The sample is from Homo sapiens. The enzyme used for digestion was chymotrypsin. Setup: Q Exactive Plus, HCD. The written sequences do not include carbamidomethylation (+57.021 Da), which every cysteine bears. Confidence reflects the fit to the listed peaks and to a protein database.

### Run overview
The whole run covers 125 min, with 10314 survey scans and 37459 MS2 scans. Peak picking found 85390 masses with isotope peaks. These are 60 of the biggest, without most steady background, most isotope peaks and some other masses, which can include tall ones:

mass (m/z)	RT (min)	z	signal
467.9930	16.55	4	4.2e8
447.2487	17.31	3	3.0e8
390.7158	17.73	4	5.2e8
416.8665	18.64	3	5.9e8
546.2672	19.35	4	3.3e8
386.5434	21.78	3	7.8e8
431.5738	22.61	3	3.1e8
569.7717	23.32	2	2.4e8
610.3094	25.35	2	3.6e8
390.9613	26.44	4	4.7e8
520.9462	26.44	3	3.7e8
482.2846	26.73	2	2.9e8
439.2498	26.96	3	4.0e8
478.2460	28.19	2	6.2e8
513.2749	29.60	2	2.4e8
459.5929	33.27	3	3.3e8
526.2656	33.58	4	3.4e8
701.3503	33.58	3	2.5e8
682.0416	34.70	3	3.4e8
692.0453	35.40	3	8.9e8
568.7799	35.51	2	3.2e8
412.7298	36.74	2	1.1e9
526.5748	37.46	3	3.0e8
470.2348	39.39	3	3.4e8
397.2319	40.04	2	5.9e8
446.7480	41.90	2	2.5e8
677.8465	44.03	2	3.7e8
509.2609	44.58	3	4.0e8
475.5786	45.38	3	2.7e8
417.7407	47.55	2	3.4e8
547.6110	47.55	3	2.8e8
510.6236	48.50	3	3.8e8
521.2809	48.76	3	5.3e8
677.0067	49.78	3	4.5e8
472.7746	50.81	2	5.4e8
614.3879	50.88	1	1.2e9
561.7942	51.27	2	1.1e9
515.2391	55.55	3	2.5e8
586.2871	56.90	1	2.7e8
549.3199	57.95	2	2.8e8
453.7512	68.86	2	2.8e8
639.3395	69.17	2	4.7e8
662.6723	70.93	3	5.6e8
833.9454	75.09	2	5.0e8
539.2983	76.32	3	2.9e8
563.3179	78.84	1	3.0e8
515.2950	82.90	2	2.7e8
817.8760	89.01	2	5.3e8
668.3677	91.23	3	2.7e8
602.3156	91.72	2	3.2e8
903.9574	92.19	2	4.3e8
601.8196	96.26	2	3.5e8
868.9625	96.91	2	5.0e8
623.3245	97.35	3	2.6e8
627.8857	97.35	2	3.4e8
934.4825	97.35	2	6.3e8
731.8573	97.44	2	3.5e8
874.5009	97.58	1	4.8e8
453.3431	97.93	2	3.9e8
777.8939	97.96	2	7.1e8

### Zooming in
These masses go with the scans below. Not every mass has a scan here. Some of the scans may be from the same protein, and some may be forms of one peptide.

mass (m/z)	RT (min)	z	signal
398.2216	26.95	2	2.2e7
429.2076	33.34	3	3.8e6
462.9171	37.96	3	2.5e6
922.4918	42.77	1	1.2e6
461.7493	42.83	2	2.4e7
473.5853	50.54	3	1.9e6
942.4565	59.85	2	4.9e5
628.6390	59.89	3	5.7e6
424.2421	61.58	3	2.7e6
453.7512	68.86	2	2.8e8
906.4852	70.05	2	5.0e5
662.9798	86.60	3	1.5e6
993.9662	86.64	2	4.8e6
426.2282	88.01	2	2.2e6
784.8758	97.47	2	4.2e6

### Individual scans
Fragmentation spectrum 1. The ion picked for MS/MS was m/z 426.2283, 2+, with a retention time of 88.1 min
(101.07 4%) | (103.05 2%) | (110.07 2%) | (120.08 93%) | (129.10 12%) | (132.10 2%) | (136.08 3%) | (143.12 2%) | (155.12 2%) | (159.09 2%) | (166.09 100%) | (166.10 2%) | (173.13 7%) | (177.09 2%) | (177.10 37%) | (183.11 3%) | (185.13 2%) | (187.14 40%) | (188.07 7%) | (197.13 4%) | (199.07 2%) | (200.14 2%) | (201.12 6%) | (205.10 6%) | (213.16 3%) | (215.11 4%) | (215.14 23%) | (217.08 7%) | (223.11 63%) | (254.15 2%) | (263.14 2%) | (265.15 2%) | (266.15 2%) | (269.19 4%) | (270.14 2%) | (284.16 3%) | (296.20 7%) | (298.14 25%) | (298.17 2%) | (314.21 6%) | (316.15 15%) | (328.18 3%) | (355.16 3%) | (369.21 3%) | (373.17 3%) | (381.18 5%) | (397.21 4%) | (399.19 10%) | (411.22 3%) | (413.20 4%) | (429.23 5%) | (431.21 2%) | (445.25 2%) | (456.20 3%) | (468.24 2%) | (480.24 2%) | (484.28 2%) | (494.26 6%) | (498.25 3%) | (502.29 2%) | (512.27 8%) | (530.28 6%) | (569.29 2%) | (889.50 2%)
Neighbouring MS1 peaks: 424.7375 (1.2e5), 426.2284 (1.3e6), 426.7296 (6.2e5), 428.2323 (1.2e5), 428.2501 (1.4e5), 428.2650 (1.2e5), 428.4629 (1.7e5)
Top hit: TIVDTVGF
Posterior probability: 99%
Source protein: Septin-11 (SEPTIN11, Q9NVA2)
Peak assignments: 120.08 F immonium, 166.09 y1, 173.13 internal TV-CO, 183.11 internal TV-H2O, 187.14 a2, 197.13 b2-H2O, 199.07 internal DT-H2O, 201.12 internal TV, 205.10 y2-H2O, 213.16 internal IV, 215.14 b2, 217.08 internal DT, 223.11 y2, 296.20 b3-H2O, 298.14 internal VDT-H2O, 314.21 b3, 316.15 internal VDT, 328.18 internal IVD, 373.17 internal DTVG, 411.22 b4-H2O, 429.23 b4, 502.29 a5, 512.27 b5-H2O, 530.28 b5

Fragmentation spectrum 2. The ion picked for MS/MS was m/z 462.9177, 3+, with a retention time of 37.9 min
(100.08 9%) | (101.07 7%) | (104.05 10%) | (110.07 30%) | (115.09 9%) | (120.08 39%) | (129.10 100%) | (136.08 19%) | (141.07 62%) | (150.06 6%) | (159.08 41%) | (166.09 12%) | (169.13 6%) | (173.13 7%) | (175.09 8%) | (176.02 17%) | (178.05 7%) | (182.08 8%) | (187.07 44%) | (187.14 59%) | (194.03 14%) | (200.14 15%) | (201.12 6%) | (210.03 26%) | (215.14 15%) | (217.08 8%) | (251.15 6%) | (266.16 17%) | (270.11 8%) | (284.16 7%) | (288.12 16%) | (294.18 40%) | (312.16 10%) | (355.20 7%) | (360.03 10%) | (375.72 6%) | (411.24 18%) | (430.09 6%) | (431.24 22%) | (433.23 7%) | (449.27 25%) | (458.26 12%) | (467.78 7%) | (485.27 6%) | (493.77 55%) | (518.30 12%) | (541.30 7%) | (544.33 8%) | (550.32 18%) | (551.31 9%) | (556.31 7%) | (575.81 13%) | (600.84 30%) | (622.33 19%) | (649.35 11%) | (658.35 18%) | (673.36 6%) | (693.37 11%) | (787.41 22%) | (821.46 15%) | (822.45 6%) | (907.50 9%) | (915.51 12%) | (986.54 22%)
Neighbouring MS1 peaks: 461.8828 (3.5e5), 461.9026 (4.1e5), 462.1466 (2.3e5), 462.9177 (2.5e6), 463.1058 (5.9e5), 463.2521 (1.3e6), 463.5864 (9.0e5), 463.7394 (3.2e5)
Top hit: ADTIAKNELHKF
Posterior probability: 99%
Source protein: Septin-11 (SEPTIN11, Q9NVA2)
Peak assignments: 110.07 H immonium, 120.08 F immonium, 159.08 a2, 166.09 y1, 187.07 b2, 187.14 internal TI-CO, 200.14 internal AK, 215.14 internal TI, 217.08 internal DT, 251.15 internal LH, 266.16 internal HK, 270.11 b3-H2O, 288.12 b3, 294.18 y2, 431.24 y3, 458.26 y7++, 485.27 y8-NH3++, 493.77 y8++, 544.33 y4, 550.32 y9++, 600.84 y10++, 649.35 y11-H2O++, 658.35 y11++, 673.36 y5, 787.41 y6, 915.51 y7, 986.54 y8

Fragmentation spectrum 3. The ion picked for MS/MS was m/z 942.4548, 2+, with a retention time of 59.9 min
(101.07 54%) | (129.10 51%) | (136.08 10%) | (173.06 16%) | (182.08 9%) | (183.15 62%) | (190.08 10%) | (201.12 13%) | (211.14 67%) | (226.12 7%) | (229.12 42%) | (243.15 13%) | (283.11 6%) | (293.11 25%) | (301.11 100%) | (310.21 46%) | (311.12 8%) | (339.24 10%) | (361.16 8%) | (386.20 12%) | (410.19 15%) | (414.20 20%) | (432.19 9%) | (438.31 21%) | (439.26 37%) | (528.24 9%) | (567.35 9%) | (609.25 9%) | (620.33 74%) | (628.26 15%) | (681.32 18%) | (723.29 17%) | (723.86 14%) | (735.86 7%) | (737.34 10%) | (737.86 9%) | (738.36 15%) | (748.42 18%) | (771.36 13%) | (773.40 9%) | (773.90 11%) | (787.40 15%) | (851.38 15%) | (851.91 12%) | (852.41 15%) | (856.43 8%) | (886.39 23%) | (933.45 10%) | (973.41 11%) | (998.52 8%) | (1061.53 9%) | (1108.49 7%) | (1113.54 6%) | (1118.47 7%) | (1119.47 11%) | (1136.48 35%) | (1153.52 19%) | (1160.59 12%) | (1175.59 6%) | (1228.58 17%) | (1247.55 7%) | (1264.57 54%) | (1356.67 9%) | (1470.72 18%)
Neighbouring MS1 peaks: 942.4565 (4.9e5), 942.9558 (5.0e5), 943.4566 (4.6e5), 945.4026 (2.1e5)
Top hit: GDQINKDDSYKPIVEY
Posterior probability: 99%
Source protein: Septin-11 (SEPTIN11, Q9NVA2)
Peak assignments: 101.07 Q immonium, 136.08 Y immonium, 173.06 b2, 182.08 y1, 183.15 internal PI-CO, 201.12 internal VE-CO, 211.14 internal PI, 229.12 internal VE, 243.15 internal NK, 283.11 b3-H2O, 293.11 y2-H2O, 301.11 b3, 310.21 internal PIV, 311.12 y2, 339.24 internal KPI, 386.20 a4, 410.19 y3, 414.20 b4, 438.31 internal KPIV, 439.26 internal PIVE, 528.24 b5, 620.33 y5, 681.32 b12++, 735.86 y12++, 737.86 b13++, 738.36 b13++ iso1, 748.42 y6, 771.36 b7, 787.40 b14++, 851.91 b15++, 852.41 b15++ iso1, 856.43 y14++, 886.39 b8, 933.45 parent-H2O++, 973.41 b9, 998.52 y8, 1108.49 a10, 1113.54 y9, 1118.47 b10-H2O, 1119.47 b10-NH3, 1136.48 b10, 1228.58 y10, 1247.55 b11-NH3, 1264.57 b11, 1356.67 y11, 1470.72 y12

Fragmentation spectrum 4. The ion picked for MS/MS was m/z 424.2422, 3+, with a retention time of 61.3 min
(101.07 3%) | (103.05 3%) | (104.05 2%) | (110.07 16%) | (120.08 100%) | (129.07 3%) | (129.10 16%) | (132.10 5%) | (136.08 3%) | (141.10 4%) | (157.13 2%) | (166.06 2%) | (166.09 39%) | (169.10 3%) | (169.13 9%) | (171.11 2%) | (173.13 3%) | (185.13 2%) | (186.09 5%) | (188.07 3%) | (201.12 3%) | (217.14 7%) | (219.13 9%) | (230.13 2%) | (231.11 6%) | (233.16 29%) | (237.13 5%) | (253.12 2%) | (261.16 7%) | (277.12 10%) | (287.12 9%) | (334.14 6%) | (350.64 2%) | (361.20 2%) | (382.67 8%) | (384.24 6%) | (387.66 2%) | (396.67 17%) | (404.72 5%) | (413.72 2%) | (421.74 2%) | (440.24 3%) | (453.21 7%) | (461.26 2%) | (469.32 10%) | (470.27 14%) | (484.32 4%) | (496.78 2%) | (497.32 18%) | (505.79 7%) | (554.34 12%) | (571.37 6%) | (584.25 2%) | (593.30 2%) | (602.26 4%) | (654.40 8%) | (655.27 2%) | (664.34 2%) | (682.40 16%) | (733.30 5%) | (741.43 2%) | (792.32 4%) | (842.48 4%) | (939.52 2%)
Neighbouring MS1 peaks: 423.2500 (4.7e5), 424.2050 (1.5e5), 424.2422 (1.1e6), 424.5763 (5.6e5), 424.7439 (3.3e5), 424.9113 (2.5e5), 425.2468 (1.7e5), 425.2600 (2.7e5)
Top hit: FIAPTGHSLKSL
Posterior probability: 99%
Source protein: Septin-11 (SEPTIN11, Q9NVA2) (or a close relative)
Peak assignments: 110.07 H immonium, 120.08 F immonium, 132.10 y1, 141.10 internal AP-CO, 157.13 internal IA-CO, 169.10 internal AP, 185.13 internal IA, 201.12 y2-H2O, 219.13 y2, 233.16 a2, 261.16 b2, 421.74 y8++, 461.26 y9-H2O++, 470.27 y9++, 496.78 y10-H2O++, 505.79 y10++, 593.30 internal PTGHSL, 741.43 y7, 842.48 y8, 939.52 y9

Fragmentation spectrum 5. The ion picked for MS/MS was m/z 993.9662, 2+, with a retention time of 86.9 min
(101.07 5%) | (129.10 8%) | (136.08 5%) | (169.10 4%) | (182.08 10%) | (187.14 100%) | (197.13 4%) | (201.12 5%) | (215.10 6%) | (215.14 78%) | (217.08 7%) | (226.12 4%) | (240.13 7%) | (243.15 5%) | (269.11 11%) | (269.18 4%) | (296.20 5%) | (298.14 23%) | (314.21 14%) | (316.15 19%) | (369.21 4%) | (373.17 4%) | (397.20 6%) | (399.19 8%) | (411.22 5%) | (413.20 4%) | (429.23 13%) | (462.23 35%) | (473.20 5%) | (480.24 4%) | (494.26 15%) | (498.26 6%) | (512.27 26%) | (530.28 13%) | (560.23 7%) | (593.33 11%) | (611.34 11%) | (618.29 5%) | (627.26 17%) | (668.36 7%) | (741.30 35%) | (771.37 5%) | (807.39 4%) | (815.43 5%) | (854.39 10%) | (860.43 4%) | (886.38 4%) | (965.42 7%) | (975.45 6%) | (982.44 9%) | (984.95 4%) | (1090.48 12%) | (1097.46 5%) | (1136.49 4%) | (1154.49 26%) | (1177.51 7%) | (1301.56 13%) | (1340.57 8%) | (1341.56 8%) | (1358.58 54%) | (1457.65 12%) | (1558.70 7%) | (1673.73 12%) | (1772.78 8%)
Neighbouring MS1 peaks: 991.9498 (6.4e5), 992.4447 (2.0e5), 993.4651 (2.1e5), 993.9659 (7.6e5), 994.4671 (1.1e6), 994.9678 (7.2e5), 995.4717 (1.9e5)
Compared with scan 1, this peptide measures about 1135.48 Da heavier. The peaks in common include that scan's b2, b3, b4 and b5. Shifted by that mass: scan 1's y1 to 1301.56 (y11 here), y2 to 1358.58 (y12 here).
Top hit: TIVDTVGFGDQINKDDSY
Posterior probability: 99%
Source protein: Septin-11 (SEPTIN11, Q9NVA2)
Peak assignments: 101.07 Q immonium, 136.08 Y immonium, 182.08 y1, 187.14 a2, 197.13 b2-H2O, 201.12 internal TV, 215.10 internal VD, 215.14 b2, 217.08 internal DT, 243.15 internal NK, 269.11 y2, 296.20 b3-H2O, 298.14 internal VDT-H2O, 314.21 b3, 316.15 internal VDT, 373.17 internal DTVG, 411.22 b4-H2O, 429.23 b4, 473.20 internal NKDD, 512.27 b5-H2O, 530.28 b5, 611.34 b6-H2O, 627.26 y5, 668.36 b7-H2O, 741.30 y6, 815.43 b8-H2O, 854.39 y7, 965.42 y8-NH3, 982.44 y8, 1097.46 y9, 1136.49 y10-H2O, 1154.49 y10, 1301.56 y11, 1340.57 y12-H2O, 1341.56 y12-NH3, 1358.58 y12, 1457.65 y13, 1558.70 y14, 1673.73 y15

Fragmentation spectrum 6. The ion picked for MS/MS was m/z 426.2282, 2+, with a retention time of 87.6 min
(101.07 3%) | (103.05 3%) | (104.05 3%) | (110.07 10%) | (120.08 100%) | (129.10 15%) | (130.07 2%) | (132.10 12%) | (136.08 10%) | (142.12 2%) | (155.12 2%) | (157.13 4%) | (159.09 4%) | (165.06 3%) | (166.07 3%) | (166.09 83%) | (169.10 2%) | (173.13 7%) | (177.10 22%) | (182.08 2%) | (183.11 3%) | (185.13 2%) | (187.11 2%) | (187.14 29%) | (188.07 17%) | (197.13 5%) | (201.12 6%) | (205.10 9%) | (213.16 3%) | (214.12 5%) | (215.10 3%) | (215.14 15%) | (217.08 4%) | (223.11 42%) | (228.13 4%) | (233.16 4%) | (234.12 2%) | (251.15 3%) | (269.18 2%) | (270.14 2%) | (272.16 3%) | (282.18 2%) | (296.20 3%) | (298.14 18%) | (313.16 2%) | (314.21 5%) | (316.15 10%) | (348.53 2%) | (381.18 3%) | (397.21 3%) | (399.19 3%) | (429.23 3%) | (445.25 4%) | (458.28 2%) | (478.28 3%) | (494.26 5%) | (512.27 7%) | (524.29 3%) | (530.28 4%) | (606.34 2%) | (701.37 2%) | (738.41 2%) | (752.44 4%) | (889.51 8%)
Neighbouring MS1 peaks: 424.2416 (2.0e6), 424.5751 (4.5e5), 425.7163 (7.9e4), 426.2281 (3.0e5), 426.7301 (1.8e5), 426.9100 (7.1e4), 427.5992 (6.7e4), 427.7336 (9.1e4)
The same precursor as scan 1. Recurring here: that scan's b2, b3, b4, b5, y1 and y2.
Top hit: TIVDTVGF
Posterior probability: 99%
Source protein: Septin-11 (SEPTIN11, Q9NVA2)
Peak assignments: 120.08 F immonium, 166.09 y1, 173.13 internal TV-CO, 183.11 internal TV-H2O, 187.11 internal VD-CO, 187.14 a2, 197.13 b2-H2O, 201.12 internal TV, 205.10 y2-H2O, 213.16 internal IV, 215.10 internal VD, 215.14 b2, 217.08 internal DT, 223.11 y2, 296.20 b3-H2O, 298.14 internal VDT-H2O, 314.21 b3, 316.15 internal VDT, 429.23 b4, 512.27 b5-H2O, 530.28 b5

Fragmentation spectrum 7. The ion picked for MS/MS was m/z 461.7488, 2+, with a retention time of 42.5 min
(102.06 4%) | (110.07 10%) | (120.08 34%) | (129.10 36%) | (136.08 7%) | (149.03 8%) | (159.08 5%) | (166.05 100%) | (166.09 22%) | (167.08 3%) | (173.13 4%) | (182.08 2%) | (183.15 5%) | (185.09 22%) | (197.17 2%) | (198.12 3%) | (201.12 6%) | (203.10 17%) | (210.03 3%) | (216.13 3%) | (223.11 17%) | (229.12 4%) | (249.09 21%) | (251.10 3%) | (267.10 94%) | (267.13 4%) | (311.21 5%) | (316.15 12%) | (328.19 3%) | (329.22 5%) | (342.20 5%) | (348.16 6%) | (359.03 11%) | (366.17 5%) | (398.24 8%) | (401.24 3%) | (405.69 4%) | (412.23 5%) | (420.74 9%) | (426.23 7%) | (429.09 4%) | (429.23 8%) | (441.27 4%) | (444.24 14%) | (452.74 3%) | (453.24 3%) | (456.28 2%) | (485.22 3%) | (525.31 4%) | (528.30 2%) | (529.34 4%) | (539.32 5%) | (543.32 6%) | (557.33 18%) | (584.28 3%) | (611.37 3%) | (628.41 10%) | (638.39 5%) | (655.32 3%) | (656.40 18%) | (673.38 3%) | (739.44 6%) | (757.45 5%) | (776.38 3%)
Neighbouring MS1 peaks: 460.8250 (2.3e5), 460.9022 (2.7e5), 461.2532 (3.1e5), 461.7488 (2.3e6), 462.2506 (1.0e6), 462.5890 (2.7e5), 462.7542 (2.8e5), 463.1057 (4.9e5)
Top hit: KSLDLVTM[Oxidation]
Posterior probability: 99%
Source protein: Septin-11 (SEPTIN11, Q9NVA2) (or a close relative)
Peak assignments: 102.06 y1-CH4SO, 166.05 y1, 173.13 internal SL-CO, 198.12 b2-H2O, 201.12 internal SL, 203.10 y2-CH4SO, 216.13 b2, 229.12 internal LD, 249.09 y2-H2O, 267.10 y2, 311.21 b3-H2O, 316.15 internal SLD, 328.19 internal DLV, 329.22 b3, 342.20 internal LDL, 348.16 y3-H2O, 366.17 y3, 426.23 b4-H2O, 429.23 internal SLDL, 441.27 internal LDLV, 444.24 b4, 452.74 parent-H2O++, 529.34 a5, 539.32 b5-H2O, 557.33 b5, 628.41 a6, 638.39 b6-H2O, 656.40 b6, 739.44 b7-H2O, 757.45 b7

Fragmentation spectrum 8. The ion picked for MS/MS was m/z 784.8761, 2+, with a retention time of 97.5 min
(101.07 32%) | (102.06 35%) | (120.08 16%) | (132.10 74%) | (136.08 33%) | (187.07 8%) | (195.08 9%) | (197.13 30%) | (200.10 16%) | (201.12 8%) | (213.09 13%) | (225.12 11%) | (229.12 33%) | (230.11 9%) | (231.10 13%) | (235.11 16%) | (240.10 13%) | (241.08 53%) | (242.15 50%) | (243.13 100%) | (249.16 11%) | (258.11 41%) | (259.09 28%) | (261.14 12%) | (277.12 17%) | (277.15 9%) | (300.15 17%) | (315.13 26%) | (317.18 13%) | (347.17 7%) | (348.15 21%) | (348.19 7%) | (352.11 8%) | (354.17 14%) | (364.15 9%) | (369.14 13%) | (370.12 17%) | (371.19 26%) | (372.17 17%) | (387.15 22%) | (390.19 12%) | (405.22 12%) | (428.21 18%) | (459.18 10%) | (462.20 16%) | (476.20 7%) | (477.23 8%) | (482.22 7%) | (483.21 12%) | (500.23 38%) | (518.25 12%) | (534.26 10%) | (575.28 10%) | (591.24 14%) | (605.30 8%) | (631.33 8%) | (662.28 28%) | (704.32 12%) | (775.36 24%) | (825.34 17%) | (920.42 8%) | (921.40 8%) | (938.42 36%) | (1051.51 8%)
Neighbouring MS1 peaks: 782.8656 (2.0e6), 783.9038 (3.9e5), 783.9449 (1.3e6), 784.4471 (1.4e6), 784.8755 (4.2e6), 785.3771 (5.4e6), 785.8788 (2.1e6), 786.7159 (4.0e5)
Top hit: IDAQFEAYLQEEL
Posterior probability: 99%
Source protein: Septin-11 (SEPTIN11, Q9NVA2) (or a close relative)
Peak assignments: 101.07 Q immonium, 102.06 E immonium, 120.08 F immonium, 132.10 y1, 136.08 Y immonium, 187.07 internal DA, 200.10 internal AQ, 201.12 a2, 229.12 b2, 230.11 internal QE-CO, 235.11 internal AY, 240.10 internal QE-H2O, 242.15 internal LQ, 243.13 y2-H2O, 249.16 internal YL-CO, 258.11 internal QE, 261.14 y2, 277.12 internal FE, 277.15 internal YL, 300.15 b3, 315.13 internal DAQ, 347.17 internal AQF, 348.15 internal FEA, 348.19 internal AYL, 364.15 internal EAY, 369.14 internal QEE-H2O, 371.19 internal LQE, 372.17 y3-H2O, 387.15 internal QEE, 390.19 y3, 428.21 b4, 462.20 internal DAQF, 477.23 internal EAYL, 500.23 y4-H2O, 518.25 y4, 575.28 b5, 631.33 y5, 704.32 b6, 775.36 b7, 920.42 b8-H2O, 921.40 b8-NH3, 938.42 b8, 1051.51 b9

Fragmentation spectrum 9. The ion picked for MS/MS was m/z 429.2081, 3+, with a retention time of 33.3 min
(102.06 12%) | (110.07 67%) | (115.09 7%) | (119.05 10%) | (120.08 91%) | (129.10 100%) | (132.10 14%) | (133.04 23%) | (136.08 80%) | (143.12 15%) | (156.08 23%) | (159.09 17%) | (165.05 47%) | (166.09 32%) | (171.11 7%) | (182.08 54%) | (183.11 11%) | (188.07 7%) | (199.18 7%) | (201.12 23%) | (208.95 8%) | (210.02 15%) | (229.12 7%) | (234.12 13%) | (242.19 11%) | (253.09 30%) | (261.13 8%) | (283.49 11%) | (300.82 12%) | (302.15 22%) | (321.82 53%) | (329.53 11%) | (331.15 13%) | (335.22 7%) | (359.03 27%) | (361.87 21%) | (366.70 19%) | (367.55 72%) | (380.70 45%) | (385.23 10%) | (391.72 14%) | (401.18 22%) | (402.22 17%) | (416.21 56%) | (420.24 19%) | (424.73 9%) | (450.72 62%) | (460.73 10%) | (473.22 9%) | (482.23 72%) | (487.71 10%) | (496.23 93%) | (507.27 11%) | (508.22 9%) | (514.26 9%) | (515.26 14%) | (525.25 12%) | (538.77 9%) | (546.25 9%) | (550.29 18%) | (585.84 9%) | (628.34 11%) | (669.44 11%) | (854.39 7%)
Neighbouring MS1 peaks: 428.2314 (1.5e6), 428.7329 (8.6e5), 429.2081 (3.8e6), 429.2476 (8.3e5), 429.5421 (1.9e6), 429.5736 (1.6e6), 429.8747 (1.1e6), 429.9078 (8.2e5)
Top hit: HDTRIHACLY
Posterior probability: 99%
Source protein: Septin-11 (SEPTIN11, Q9NVA2)
Peak assignments: 110.07 H immonium, 133.04 C(cam) immonium, 136.08 Y immonium, 182.08 y1, 253.09 b2, 380.70 b6++, 416.21 b7++, 487.71 b8-NH3++, 496.23 b8++, 508.22 y4-H2O

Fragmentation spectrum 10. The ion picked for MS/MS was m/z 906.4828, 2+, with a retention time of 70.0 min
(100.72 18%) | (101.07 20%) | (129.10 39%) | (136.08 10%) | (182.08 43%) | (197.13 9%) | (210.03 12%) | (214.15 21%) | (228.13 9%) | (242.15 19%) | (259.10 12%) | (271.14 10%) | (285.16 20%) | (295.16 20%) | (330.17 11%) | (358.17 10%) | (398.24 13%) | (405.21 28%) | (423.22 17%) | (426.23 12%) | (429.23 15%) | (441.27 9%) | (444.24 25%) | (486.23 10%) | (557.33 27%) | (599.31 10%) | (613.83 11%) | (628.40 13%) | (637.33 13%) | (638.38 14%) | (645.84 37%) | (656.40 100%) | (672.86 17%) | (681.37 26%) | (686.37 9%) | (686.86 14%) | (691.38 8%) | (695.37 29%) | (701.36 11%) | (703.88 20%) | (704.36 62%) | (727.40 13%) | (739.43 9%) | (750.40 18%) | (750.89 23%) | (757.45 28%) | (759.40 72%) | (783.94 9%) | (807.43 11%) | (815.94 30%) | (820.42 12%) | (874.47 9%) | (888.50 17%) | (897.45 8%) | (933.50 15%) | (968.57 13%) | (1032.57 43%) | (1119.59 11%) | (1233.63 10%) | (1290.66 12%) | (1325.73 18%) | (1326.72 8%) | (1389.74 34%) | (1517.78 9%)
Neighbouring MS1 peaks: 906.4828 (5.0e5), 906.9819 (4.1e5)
Top hit: KSKIM[Oxidation]SELVSNGVQIY
Posterior probability: 99%
Source protein: Septin-11 (SEPTIN11, Q9NVA2)
Peak assignments: 101.07 Q immonium, 136.08 Y immonium, 182.08 y1, 259.10 internal SNG, 271.14 internal NGV, 285.16 internal GVQ, 295.16 y2, 358.17 internal VSNG, 398.24 internal GVQI, 405.21 y3-H2O, 423.22 y3, 429.23 internal SELV, 637.33 b12-NH3++, 645.84 b12++, 686.37 b13-H2O++, 686.86 b13-NH3++, 691.38 b6, 695.37 b13++, 750.40 b14-H2O++, 750.89 b14-NH3++, 759.40 b14++, 807.43 b15-NH3++, 815.94 b15++, 820.42 b7, 933.50 b8, 1032.57 b9, 1119.59 b10, 1233.63 b11, 1290.66 b12, 1325.73 b13-CH4SO, 1389.74 b13, 1517.78 b14

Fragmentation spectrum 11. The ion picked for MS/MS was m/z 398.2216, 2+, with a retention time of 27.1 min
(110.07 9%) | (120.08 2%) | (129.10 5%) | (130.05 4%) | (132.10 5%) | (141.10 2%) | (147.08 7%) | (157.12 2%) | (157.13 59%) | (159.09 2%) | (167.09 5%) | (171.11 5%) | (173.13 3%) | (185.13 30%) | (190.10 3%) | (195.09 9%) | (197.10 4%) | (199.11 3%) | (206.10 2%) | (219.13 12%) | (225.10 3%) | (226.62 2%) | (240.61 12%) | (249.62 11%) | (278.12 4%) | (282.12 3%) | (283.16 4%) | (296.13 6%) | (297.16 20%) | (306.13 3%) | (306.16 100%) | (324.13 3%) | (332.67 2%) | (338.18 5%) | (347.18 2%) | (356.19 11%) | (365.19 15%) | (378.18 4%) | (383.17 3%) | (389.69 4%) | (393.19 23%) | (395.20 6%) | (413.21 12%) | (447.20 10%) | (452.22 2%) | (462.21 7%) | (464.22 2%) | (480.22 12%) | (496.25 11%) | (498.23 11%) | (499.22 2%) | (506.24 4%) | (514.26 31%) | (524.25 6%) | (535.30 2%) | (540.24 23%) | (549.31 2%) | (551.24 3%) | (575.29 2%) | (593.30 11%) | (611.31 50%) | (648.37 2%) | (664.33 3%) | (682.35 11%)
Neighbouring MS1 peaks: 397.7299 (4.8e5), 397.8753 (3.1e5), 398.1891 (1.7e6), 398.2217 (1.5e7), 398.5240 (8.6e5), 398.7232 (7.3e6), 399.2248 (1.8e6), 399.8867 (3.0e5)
Top hit: IAPTGHSL
Posterior probability: 99%
Source protein: Septin-11 (SEPTIN11, Q9NVA2) (or a close relative)
Peak assignments: 110.07 H immonium, 132.10 y1, 157.13 a2, 167.09 internal GH-CO, 171.11 internal PT-CO, 185.13 b2, 195.09 internal GH, 199.11 internal PT, 219.13 y2, 225.10 internal HS, 278.12 internal TGH-H2O, 282.12 internal GHS, 296.13 internal TGH, 297.16 y6-H2O++, 306.16 y6++, 332.67 b7++, 338.18 y3-H2O, 356.19 y3, 383.17 internal TGHS, 393.19 internal PTGH, 395.20 y4-H2O, 413.21 y4, 480.22 internal PTGHS, 496.25 y5-H2O, 514.26 y5, 593.30 y6-H2O, 611.31 y6, 682.35 y7

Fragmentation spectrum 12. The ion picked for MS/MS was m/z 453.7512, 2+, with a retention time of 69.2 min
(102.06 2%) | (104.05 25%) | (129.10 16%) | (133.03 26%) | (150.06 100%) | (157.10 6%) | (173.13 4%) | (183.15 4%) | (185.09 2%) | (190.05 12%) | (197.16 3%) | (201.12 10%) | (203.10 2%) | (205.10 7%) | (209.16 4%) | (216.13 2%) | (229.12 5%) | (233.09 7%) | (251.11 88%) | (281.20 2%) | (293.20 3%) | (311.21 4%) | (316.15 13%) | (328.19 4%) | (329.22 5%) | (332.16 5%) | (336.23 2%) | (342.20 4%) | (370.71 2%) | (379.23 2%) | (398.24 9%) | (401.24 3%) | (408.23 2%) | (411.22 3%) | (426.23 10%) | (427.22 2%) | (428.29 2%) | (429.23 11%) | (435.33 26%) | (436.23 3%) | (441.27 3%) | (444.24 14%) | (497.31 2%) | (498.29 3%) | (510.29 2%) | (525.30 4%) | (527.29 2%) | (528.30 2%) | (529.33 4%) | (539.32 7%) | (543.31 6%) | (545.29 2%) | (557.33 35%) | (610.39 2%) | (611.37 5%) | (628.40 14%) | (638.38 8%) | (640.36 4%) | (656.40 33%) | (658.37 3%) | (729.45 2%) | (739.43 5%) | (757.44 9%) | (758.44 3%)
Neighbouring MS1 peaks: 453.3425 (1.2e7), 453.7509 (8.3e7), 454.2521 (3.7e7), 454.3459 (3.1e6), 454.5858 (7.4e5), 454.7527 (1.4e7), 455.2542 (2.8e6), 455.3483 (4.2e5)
Against scan 7, the neutral mass is about 16.00 Da lighter. Shared peaks include that scan's b2, b3, b4, b5, b6 and b7. Moved by the same mass: scan 7's y1 to 150.06, y2 to 251.11.
Top hit: KSLDLVTM
Posterior probability: 99%
Source protein: Septin-11 (SEPTIN11, Q9NVA2) (or a close relative)
Peak assignments: 104.05 M immonium, 150.06 y1, 173.13 internal SL-CO, 201.12 internal SL, 216.13 b2, 229.12 internal LD, 233.09 y2-H2O, 251.11 y2, 311.21 b3-H2O, 316.15 internal SLD, 328.19 internal DLV, 329.22 b3, 332.16 y3-H2O, 342.20 internal LDL, 370.71 b7-NH3++, 379.23 b7++, 426.23 b4-H2O, 427.22 b4-NH3, 429.23 internal SLDL, 441.27 internal LDLV, 444.24 b4, 529.33 a5, 539.32 b5-H2O, 557.33 b5, 628.40 a6, 638.38 b6-H2O, 656.40 b6, 729.45 a7, 739.43 b7-H2O, 757.44 b7

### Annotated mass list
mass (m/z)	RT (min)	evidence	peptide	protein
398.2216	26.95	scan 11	IAPTGHSL	SEPTIN11 (or a close relative)
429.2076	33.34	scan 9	HDTRIHACLY	SEPTIN11
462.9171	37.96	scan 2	ADTIAKNELHKF	SEPTIN11
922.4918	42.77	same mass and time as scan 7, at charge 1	KSLDLVTM[Oxidation]	SEPTIN11 (or a close relative)
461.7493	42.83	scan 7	KSLDLVTM[Oxidation]	SEPTIN11 (or a close relative)
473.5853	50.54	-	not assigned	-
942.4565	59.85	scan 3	GDQINKDDSYKPIVEY	SEPTIN11
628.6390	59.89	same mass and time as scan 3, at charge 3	GDQINKDDSYKPIVEY	SEPTIN11
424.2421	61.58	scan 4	FIAPTGHSLKSL	SEPTIN11 (or a close relative)
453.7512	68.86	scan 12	KSLDLVTM	SEPTIN11 (or a close relative)
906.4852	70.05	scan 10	KSKIM[Oxidation]SELVSNGVQIY	SEPTIN11
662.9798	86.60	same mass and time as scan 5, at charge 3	TIVDTVGFGDQINKDDSY	SEPTIN11
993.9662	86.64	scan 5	TIVDTVGFGDQINKDDSY	SEPTIN11
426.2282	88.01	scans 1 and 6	TIVDTVGF	SEPTIN11
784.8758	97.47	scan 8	IDAQFEAYLQEEL	SEPTIN11 (or a close relative)

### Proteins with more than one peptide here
- Scans 1, 2, 3, 4, 5, 6, 7, 8, 9, 10, 11 and 12: 10 peptides of Septin-11 (SEPTIN11, Q9NVA2). These scans cover residues 97-133, 143-169 and 185-212 of its 429 residues. 4 of the peptides could also come from a close relative.